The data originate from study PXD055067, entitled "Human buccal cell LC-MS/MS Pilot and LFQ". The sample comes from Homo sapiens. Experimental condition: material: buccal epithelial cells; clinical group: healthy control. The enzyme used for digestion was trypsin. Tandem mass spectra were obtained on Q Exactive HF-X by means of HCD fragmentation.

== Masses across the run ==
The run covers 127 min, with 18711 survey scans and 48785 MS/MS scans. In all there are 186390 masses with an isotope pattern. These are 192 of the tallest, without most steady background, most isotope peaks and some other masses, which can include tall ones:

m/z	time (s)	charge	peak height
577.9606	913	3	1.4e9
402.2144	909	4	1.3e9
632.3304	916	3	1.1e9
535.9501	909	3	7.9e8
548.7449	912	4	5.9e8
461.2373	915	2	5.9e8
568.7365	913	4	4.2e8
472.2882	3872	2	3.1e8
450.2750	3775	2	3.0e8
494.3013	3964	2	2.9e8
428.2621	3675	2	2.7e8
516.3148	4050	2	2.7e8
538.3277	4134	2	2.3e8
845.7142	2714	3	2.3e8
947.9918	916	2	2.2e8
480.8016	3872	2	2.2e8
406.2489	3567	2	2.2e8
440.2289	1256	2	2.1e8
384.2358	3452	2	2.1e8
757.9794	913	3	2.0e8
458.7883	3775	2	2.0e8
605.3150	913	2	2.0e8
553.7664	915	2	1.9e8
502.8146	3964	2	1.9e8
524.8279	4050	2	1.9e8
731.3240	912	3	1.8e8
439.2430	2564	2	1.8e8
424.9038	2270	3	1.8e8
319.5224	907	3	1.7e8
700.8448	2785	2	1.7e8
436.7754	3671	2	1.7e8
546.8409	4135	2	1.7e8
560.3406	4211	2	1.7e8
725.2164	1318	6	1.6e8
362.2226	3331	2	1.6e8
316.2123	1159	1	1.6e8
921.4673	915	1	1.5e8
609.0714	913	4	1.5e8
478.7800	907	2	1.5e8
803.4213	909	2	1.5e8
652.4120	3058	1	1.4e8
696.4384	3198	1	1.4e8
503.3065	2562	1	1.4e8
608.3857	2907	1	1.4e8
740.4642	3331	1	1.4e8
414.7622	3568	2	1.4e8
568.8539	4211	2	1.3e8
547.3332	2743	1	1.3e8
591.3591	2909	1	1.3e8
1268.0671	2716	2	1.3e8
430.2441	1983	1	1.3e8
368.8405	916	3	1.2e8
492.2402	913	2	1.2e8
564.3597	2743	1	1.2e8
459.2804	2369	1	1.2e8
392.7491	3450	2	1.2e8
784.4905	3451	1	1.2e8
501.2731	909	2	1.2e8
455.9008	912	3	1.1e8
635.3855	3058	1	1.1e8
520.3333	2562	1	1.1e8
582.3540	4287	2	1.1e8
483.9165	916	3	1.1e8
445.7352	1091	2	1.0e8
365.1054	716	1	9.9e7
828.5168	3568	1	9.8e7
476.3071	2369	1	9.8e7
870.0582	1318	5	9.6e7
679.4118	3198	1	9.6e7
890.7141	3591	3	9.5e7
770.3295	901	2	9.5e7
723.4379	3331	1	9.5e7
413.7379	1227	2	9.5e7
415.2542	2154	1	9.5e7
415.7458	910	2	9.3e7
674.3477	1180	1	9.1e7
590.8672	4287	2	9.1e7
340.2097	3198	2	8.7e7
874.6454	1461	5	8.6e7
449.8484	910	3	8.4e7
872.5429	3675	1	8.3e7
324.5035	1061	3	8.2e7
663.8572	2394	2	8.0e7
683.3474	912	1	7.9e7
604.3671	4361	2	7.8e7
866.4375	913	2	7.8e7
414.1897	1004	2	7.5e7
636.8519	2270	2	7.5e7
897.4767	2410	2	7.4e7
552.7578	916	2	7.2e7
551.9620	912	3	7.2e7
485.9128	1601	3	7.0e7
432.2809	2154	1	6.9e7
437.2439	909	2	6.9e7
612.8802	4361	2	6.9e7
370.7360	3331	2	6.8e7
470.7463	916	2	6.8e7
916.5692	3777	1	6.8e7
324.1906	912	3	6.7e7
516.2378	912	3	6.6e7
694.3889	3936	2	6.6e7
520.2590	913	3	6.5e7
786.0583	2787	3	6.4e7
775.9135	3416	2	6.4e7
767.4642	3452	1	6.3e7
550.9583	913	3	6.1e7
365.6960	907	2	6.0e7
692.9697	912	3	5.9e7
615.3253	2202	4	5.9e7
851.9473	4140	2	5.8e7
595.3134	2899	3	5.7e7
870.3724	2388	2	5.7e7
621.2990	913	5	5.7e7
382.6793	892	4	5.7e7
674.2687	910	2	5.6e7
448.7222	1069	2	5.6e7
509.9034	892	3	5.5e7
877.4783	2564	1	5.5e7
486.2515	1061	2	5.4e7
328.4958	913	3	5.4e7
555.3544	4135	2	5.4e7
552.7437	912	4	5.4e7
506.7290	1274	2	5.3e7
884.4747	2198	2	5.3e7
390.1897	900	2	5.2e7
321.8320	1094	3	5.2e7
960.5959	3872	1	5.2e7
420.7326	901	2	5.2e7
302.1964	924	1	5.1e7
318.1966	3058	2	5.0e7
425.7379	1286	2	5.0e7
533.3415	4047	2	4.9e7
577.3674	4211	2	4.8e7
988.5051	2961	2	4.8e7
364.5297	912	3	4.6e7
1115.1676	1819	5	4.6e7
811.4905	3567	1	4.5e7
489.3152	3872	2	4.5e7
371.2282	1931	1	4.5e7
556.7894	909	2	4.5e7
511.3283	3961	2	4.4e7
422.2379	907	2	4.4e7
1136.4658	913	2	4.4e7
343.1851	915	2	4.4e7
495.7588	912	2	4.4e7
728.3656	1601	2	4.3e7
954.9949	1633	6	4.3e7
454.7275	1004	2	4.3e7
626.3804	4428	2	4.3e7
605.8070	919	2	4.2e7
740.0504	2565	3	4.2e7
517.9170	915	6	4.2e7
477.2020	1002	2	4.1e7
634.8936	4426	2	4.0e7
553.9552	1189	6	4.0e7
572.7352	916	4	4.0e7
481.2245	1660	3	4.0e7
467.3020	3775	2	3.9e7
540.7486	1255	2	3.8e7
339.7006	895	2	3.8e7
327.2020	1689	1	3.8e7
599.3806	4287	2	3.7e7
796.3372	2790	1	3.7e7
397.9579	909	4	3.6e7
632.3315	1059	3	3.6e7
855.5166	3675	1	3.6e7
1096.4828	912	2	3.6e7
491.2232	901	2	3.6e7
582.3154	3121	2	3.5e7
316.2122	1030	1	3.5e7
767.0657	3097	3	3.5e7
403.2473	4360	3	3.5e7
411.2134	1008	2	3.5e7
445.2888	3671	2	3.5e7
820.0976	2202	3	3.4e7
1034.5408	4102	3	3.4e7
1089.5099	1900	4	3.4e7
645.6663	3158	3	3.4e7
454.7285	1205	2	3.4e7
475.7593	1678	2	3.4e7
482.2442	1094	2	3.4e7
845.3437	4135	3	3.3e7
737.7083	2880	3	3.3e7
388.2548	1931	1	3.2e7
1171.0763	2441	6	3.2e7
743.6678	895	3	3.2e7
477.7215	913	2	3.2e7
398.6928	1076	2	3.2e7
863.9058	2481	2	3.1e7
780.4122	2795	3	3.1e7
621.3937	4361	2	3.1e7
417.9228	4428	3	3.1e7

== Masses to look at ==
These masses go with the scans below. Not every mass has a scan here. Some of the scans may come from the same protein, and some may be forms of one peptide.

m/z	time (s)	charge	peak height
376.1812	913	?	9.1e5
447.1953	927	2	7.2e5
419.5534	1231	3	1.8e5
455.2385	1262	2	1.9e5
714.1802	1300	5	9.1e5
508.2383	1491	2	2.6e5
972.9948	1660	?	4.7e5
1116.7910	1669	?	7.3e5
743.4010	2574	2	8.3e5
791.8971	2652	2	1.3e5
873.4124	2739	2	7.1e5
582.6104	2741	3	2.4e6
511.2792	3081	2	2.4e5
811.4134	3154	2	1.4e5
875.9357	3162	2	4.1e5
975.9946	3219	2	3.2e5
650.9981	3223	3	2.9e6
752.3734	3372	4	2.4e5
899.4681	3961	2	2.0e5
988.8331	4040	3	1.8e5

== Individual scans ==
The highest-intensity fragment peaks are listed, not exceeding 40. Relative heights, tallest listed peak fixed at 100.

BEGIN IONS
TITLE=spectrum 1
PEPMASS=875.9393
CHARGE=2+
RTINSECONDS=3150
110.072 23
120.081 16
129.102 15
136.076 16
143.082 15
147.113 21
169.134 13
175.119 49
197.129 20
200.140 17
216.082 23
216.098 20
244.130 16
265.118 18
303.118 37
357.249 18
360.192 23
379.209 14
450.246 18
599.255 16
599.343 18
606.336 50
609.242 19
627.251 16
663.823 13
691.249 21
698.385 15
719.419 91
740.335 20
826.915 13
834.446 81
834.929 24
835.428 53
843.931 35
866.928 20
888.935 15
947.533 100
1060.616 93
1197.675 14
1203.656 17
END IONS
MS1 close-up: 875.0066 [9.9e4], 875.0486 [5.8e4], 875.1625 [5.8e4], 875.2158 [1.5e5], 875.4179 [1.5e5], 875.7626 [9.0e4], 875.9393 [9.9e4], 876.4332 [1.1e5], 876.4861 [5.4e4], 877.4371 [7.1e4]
Interpreted peaks: 110.072: immonium H, 120.081: immonium F, 136.076: immonium Y, 175.119: y1, 265.118: a2, 379.209: y3, 450.246: y4, 599.343: y11 2+, 606.336: y6, 627.251: b5-CH4SO, 691.249: b5, 719.419: y7, 740.335: b6-CH4SO, 834.446: y8, 843.931: precursor-CH4SO 2+, 866.928: precursor-H2O 2+, 947.533: y9, 1060.616: y10, 1197.675: y11
Sequence: EYM(ox)NHLIDIGVAGFR (firm, 99%)

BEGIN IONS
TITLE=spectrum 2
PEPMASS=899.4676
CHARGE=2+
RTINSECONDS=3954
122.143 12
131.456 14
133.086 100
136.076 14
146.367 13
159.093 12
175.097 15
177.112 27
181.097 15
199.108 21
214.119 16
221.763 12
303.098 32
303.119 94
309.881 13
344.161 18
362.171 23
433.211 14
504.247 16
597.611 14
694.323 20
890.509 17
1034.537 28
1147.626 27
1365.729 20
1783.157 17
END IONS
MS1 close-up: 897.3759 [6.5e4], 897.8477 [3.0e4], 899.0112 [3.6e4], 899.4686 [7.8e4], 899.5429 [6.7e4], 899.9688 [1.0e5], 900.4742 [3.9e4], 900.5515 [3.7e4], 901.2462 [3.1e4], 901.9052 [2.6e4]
Interpreted peaks: 136.076: immonium Y, 181.097: b2-H2O, 199.108: b2, 344.161: b3-H2O, 362.171: b3, 433.211: b4, 504.247: b5, 694.323: y5, 1034.537: y8, 1147.626: y9, 1365.729: y11
Sequence: PTYAAFINLLNNYQR (firm, 99%)

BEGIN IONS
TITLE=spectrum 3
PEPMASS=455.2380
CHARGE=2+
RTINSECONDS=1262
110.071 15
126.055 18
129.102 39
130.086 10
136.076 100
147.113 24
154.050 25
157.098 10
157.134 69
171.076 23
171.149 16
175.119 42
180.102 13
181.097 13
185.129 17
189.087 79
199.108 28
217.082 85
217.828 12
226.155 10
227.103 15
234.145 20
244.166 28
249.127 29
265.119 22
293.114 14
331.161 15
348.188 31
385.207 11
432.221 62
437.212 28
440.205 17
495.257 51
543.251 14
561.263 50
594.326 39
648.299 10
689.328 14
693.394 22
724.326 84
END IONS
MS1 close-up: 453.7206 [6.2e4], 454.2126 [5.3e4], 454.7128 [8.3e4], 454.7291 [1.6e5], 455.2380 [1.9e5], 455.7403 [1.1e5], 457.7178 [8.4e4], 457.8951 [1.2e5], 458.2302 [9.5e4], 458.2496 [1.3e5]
Interpreted peaks: 129.102: y1-H2O, 130.086: y1-NH3, 147.113: y1, 189.087: a2, 217.082: b2, 234.145: y2, 331.161: y3-NH3, 348.188: y3, 495.257: y4, 594.326: y5, 693.394: y6
Sequence: SEVVFNSK (firm, 99%)

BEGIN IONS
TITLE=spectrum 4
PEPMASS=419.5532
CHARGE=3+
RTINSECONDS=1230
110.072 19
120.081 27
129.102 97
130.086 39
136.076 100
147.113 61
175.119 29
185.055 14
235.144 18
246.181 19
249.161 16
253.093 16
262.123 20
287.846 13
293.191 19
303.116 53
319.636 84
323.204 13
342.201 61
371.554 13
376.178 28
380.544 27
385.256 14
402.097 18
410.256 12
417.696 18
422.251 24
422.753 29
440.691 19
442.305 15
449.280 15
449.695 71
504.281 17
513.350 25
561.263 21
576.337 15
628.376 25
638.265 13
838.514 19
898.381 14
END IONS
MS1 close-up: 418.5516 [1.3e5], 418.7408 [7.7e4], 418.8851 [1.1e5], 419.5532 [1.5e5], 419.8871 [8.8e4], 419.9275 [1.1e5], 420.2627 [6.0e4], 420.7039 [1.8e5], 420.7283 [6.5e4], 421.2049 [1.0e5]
Interpreted peaks: 110.072: immonium H, 129.102: y1-H2O, 130.086: y1-NH3, 147.113: y1, 246.181: y2, 253.093: b2, 262.123: b4 2+, 319.636: b5 2+, 376.178: b6 2+, 440.691: b7-H2O 2+, 442.305: y4-CH4SO, 449.695: b7 2+, 638.265: b5, 898.381: b7
Sequence: DHRNDIM(ox)LVK (firm, 99%)

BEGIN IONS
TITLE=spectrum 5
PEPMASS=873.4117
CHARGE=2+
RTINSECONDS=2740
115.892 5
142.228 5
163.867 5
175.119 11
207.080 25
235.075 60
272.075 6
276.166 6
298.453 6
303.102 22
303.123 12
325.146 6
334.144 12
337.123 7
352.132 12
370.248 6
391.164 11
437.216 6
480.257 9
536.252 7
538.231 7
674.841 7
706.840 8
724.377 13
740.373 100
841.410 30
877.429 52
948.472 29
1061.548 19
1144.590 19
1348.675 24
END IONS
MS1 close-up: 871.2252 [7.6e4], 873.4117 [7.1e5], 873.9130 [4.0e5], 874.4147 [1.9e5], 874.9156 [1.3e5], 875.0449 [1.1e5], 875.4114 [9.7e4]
Interpreted peaks: 175.119: y1, 207.080: a2, 235.075: b2, 276.166: y2, 334.144: b3, 352.132: internal GFM(ox), 391.164: b4, 480.257: y4, 538.231: b5, 674.841: y12-CH4SO 2+, 706.840: y12 2+, 740.373: y6, 841.410: precursor-CH4SO 2+, 877.429: y7, 948.472: y8, 1061.548: y9, 1144.590: y10-CH4SO, 1348.675: y12-CH4SO
Sequence: M(diox)AVGFM(ox)LAHPYGFTR (good, 90%)

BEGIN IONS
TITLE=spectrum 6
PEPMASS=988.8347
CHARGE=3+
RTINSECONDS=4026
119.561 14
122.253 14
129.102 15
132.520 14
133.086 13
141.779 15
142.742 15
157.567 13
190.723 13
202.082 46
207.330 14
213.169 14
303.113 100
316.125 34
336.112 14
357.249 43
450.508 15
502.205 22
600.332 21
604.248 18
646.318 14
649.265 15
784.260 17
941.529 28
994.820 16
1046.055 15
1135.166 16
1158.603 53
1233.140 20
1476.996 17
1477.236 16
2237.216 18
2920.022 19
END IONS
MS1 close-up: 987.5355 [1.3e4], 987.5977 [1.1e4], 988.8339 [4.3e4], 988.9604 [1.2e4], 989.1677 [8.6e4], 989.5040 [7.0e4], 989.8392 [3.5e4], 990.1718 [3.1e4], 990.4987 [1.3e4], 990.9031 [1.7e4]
Interpreted peaks: 129.102: y1-H2O, 202.082: b2, 316.125: b3, 357.249: y3, 502.205: b4, 600.332: y6, 649.265: b5, 941.529: y9, 1158.603: y21 2+
Sequence: NSNWFPEGSKPFIYQEVIDLGGEPIK (good, 90%)

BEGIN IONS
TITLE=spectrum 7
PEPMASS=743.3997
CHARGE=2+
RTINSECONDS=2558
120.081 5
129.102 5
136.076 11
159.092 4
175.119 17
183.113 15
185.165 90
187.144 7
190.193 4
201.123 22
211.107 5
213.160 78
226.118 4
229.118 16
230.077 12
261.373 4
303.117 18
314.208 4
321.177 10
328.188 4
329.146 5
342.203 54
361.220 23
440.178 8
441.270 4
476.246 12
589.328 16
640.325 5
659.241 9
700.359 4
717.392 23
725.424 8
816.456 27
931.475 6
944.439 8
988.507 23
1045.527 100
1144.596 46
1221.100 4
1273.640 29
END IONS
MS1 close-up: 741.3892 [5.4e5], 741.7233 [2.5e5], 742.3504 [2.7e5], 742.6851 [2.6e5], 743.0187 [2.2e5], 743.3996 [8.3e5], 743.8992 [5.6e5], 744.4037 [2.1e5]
Interpreted peaks: 175.119: y1, 185.165: a2, 201.123: internal VE-CO, 211.107: internal VE-H2O, 213.160: b2, 229.118: internal VE, 230.077: internal GGD, 314.208: a3, 328.188: internal VEV, 329.146: internal VGGD, 342.203: b3, 361.220: y3, 441.270: b4, 476.246: y4, 589.328: y5, 700.359: y6-NH3, 717.392: y6, 816.456: y7, 988.507: y9, 1045.527: y10, 1144.596: y11, 1273.640: y12
Sequence: LVEVGGDVQLDSVR (firm, 99%)

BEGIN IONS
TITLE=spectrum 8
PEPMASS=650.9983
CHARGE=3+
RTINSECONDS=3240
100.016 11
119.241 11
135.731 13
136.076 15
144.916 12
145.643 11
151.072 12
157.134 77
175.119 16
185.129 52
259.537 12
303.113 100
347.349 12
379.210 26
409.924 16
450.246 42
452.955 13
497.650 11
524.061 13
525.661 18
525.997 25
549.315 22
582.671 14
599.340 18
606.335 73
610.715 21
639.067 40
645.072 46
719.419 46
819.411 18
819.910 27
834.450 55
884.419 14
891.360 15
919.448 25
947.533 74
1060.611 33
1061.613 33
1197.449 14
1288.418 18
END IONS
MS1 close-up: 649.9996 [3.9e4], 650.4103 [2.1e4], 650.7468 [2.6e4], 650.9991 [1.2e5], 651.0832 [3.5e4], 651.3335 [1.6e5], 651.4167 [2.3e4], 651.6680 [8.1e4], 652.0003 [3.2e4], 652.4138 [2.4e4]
Compared with scan 1, the neutral mass is about 200.11 Da heavier. Shared peaks include that scan's y3, y4, y6, y7, y8, y9, y10 and y11 2+. Shifted by that mass: scan 1's b5 to 891.360 (b7 here).
Interpreted peaks: 136.076: immonium Y, 157.134: a2, 175.119: y1, 185.129: b2, 379.210: y3, 450.246: y4, 549.315: y5, 599.340: y11 2+, 606.335: y6, 719.419: y7, 819.411: y14 2+, 819.910: y14 2+ 13C, 834.450: y8, 891.360: b7, 919.448: y16 2+, 947.533: y9, 1060.611: y10, 1061.613: y10 13C
Sequence: IAEYM(diox)NHLIDIGVAGFR (good, 85%)

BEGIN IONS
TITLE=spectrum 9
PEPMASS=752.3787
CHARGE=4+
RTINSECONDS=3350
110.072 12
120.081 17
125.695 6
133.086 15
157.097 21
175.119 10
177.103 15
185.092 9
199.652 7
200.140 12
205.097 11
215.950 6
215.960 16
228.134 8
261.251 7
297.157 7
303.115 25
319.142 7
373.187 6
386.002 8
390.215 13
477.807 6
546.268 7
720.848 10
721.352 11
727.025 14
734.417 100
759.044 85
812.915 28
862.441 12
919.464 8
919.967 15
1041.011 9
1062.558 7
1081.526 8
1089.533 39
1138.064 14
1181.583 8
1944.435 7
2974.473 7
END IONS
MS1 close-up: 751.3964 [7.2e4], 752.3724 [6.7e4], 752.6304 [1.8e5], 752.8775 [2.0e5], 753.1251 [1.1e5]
Interpreted peaks: 110.072: immonium H, 120.081: immonium F, 157.097: internal GV, 175.119: y1, 177.103: a2, 185.092: internal SP, 200.140: internal VQ-CO, 205.097: b2, 228.134: internal VQ, 319.142: b4, 546.268: b6, 720.848: y10 2+, 721.352: y10 2+ 13C, 759.044: y18 3+, 812.915: y12 2+, 862.441: y13 2+, 919.464: y14 2+, 919.967: y14 2+ 13C, 1041.011: y16 2+, 1089.533: y17 2+, 1138.064: y18 2+, 1181.583: y19 2+
Sequence: GFGGVQVSPPNENVAIHNPFRPW(ox)WER (speculative, 15%) or GFGGVQVSPPNENVAIHNPFRPWW(ox)ER (speculative, 15%) or GFGGVQVSPPNENVAIH(ox)NPFRPWWER (speculative, 5%)
The peaks do not settle the modification site.

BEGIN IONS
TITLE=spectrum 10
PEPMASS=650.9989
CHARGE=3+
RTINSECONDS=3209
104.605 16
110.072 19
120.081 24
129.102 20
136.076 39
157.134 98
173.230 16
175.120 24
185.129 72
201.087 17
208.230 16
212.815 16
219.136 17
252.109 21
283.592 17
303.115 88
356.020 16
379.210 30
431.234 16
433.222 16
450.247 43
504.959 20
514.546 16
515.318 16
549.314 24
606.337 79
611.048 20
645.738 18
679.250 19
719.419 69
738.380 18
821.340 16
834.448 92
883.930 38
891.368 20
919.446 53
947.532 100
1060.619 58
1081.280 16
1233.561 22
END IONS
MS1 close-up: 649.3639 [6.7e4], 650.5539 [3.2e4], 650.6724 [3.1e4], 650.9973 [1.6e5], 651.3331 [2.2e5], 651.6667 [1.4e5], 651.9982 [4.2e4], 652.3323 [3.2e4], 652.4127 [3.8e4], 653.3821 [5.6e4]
Compared with scan 1, this peptide measures about 200.11 Da heavier. The peaks in common include scan 1's y1, y3, y4, y6, y7, y8, y9 and y10. Shifted by that mass: that scan's b5 to 891.368 (b7 here).
Interpreted peaks: 110.072: immonium H, 120.081: immonium F, 136.076: immonium Y, 157.134: a2, 175.120: y1, 185.129: b2, 201.087: internal AE, 379.210: y3, 433.222: y4-NH3, 450.247: y4, 549.314: y5, 606.337: y6, 719.419: y7, 834.448: y8, 883.930: y15 2+, 891.368: b7, 919.446: y16 2+, 947.532: y9, 1060.619: y10
Sequence: IAEYM(ox)NH(ox)LIDIGVAGFR (fair, 70%)

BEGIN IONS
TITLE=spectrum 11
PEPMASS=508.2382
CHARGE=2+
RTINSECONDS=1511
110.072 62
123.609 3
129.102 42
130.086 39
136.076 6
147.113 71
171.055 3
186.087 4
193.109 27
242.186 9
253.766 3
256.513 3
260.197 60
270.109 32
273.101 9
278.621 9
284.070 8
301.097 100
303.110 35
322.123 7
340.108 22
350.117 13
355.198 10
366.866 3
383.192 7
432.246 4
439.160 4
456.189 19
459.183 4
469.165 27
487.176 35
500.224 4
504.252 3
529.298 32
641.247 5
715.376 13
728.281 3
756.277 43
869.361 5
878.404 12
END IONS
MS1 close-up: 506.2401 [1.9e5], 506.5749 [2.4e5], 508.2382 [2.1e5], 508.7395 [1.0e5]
Interpreted peaks: 110.072: immonium H, 129.102: y1-H2O, 130.086: y1-NH3, 147.113: y1, 242.186: y2-H2O, 260.197: y2, 270.109: internal PGD, 273.101: a2, 301.097: b2, 322.123: internal M(diox)W-CO, 350.117: internal M(diox)W, 383.192: internal PGDI, 432.246: y4, 456.189: internal WPGD, 459.183: a3, 469.165: b3-H2O, 487.176: b3, 529.298: y5, 641.247: b5, 715.376: y6, 728.281: a6, 756.277: b6, 869.361: b7, 878.404: y7
Sequence: HM(diox)WPGDIK (good, 90%)

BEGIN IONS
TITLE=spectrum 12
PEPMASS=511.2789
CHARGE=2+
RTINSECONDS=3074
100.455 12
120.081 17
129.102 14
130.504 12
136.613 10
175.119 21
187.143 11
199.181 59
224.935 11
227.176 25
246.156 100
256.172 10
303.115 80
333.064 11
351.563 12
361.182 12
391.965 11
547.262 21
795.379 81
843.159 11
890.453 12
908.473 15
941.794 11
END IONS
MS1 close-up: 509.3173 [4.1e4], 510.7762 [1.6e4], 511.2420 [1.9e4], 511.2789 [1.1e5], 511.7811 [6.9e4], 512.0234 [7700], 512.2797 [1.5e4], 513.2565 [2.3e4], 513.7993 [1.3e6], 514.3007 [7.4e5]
Interpreted peaks: 120.081: immonium F, 175.119: y1, 199.181: a2, 227.176: b2, 246.156: y2, 361.182: y3, 547.262: y4, 795.379: y6, 890.453: y7-H2O, 908.473: y7
Sequence: ILTFWDAR (firm, 99%)

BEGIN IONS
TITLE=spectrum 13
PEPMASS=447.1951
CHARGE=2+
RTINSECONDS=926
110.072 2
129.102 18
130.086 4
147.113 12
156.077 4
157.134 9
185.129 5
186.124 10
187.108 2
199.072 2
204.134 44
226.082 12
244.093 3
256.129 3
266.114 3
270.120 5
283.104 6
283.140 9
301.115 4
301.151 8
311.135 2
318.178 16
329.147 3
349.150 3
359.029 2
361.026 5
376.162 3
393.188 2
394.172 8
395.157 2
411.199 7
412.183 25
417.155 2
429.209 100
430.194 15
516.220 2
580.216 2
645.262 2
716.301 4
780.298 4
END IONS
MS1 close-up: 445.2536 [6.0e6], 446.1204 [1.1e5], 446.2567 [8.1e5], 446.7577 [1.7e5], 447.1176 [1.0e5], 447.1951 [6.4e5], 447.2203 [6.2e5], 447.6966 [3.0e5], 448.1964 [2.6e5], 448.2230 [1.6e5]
Interpreted peaks: 110.072: immonium H, 156.077: y1, 157.134: a2, 185.129: b2, 270.120: y2, 417.155: y3, 516.220: y4-CH4SO, 580.216: y4, 645.262: y5-CH4SO, 716.301: y6-CH4SO, 780.298: y6
Sequence: IAEYM(ox)NH (good, 90%)

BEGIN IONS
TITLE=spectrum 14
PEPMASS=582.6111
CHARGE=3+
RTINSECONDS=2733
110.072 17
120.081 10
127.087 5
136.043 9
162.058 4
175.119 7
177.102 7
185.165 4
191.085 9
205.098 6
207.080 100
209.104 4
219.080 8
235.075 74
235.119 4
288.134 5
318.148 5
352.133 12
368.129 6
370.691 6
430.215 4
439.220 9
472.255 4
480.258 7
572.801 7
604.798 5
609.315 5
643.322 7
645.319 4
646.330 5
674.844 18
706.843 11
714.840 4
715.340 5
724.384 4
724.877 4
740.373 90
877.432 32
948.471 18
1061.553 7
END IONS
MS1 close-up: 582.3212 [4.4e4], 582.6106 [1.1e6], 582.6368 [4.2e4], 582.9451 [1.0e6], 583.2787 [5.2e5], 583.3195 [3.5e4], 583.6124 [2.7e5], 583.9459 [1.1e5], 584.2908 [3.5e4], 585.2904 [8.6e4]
Same neutral mass as scan 5, at another charge and at about the same time. Recurring here: scan 5's b2, y1, y4, y6, y7, y8, y9 and y12 2+.
Interpreted peaks: 110.072: immonium H, 120.081: immonium F, 136.043: a1, 175.119: y1, 177.102: internal GF-CO, 205.098: internal GF, 207.080: a2, 209.104: internal AH, 235.075: b2, 235.119: internal HP, 318.148: internal PYG, 352.133: internal GFM(ox), 370.691: y6 2+, 430.215: y7-H2O 2+, 439.220: y7 2+, 480.258: y4, 572.801: y10-CH4SO 2+, 604.798: y10 2+, 643.322: y5, 674.844: y12-CH4SO 2+, 706.843: y12 2+, 740.373: y6, 877.432: y7, 948.471: y8, 1061.553: y9
Sequence: M(diox)AVGFM(ox)LAHPYGFTR (good, 90%)

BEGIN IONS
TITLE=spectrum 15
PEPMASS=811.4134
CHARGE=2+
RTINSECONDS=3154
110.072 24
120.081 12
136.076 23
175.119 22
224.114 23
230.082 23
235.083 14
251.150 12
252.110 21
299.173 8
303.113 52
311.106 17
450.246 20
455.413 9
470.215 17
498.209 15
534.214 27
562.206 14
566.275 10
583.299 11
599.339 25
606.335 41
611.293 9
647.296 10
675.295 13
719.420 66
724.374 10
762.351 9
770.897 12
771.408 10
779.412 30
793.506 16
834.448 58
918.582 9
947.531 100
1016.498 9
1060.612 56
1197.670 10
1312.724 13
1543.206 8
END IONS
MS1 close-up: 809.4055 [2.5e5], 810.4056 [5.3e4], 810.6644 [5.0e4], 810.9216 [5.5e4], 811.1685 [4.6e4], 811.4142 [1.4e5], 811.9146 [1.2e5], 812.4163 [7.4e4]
Relative to scan 1, this peptide measures about 129.05 Da lighter. The peaks in common include that scan's y4, y6, y7, y8, y9, y10, y11 and y11 2+. Shifted by that mass: that scan's b5 to 562.206 (b4 here).
Interpreted peaks: 110.072: immonium H, 120.081: immonium F, 136.076: immonium Y, 175.119: y1, 224.114: internal NH-CO, 251.150: internal HL, 252.110: internal NH, 311.106: b2, 450.246: y4, 498.209: b4-CH4SO, 534.214: a4, 562.206: b4, 599.339: y11 2+, 606.335: y6, 611.293: b5-CH4SO, 647.296: a5, 675.295: b5, 719.420: y7, 724.374: b6-CH4SO, 779.412: precursor-CH4SO 2+, 834.448: y8, 947.531: y9, 1016.498: b8, 1060.612: y10, 1197.670: y11
Sequence: YM(ox)NHLIDIGVAGFR (firm, 99%)

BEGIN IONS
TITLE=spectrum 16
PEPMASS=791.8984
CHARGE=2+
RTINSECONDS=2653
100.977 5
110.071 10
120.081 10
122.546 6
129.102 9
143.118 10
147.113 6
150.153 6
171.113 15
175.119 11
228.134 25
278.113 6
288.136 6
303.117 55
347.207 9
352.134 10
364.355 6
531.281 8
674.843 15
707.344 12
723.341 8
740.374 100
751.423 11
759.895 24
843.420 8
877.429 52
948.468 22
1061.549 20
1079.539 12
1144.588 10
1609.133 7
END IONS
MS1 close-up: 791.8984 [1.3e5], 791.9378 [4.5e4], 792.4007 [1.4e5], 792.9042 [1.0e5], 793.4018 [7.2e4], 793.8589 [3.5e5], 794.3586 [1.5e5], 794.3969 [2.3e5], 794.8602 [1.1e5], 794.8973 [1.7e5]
Relative to scan 5, the neutral mass is about 163.03 Da lighter. Recurring here: that scan's y1, y6, y7, y8 and y9. Moved by the same mass: scan 5's b3 to 171.113 (b2 here), b4 to 228.134 (b3 here).
Interpreted peaks: 110.071: immonium H, 120.081: immonium F, 143.118: a2, 171.113: b2, 175.119: y1, 228.134: b3, 352.134: internal GFM(ox), 531.281: y9 2+, 723.341: y6-NH3, 740.374: y6, 759.895: precursor-CH4SO 2+, 843.420: b8, 877.429: y7, 948.468: y8, 1061.549: y9, 1144.588: y10-CH4SO
Sequence: AVGFM(ox)LAHPYGFTR (firm, 99%)

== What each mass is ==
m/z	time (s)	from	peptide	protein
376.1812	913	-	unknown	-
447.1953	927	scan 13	IAEYM(ox)NH	AMY1A (or a close relative)
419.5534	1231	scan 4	DHRNDIM(ox)LVK	KLK11
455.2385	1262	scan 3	SEVVFNSK	LGALS7
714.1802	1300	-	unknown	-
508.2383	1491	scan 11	HM(diox)WPGDIK	AMY1A (or a close relative)
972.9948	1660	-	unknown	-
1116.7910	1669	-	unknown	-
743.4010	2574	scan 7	LVEVGGDVQLDSVR	LGALS7
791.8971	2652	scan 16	AVGFM(ox)LAHPYGFTR	AMY1A (or a close relative)
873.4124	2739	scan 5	M(diox)AVGFM(ox)LAHPYGFTR	AMY1A (or a close relative)
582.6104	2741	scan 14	M(diox)AVGFM(ox)LAHPYGFTR	AMY1A (or a close relative)
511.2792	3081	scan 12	ILTFWDAR	AMY1A (or a close relative)
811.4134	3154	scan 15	YM(ox)NHLIDIGVAGFR	AMY1A (or a close relative)
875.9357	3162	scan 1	EYM(ox)NHLIDIGVAGFR	AMY1A (or a close relative)
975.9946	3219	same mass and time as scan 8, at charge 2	IAEYM(diox)NHLIDIGVAGFR	AMY1A (or a close relative)
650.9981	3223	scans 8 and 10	IAEYM(diox)NHLIDIGVAGFR	AMY1A (or a close relative)
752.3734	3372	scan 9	GFGGVQVSPPNENVAIHNPFRPW(ox)WER (only a guess)	AMY1A (or a close relative), if the peptide is right
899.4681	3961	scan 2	PTYAAFINLLNNYQR	ENDOU
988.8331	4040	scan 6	NSNWFPEGSKPFIYQEVIDLGGEPIK	AMY1A

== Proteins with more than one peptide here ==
- Scans 1, 5, 6, 8, 11, 12, 13, 14, 15 and 16: 9 peptides of Alpha-amylase 1A (AMY1A, P0DUB6). These scans cover residues 194-210, 216-223, 233-258, 327-334 and 338-352 of its 511 residues. 8 of the peptides could also come from a close relative. Scans 9 and 10 may belong here too.
- Scans 3 and 7: 2 peptides of Galectin-7 (LGALS7, P47929). These scans cover residues 58-65 and 121-134 of its 136 residues.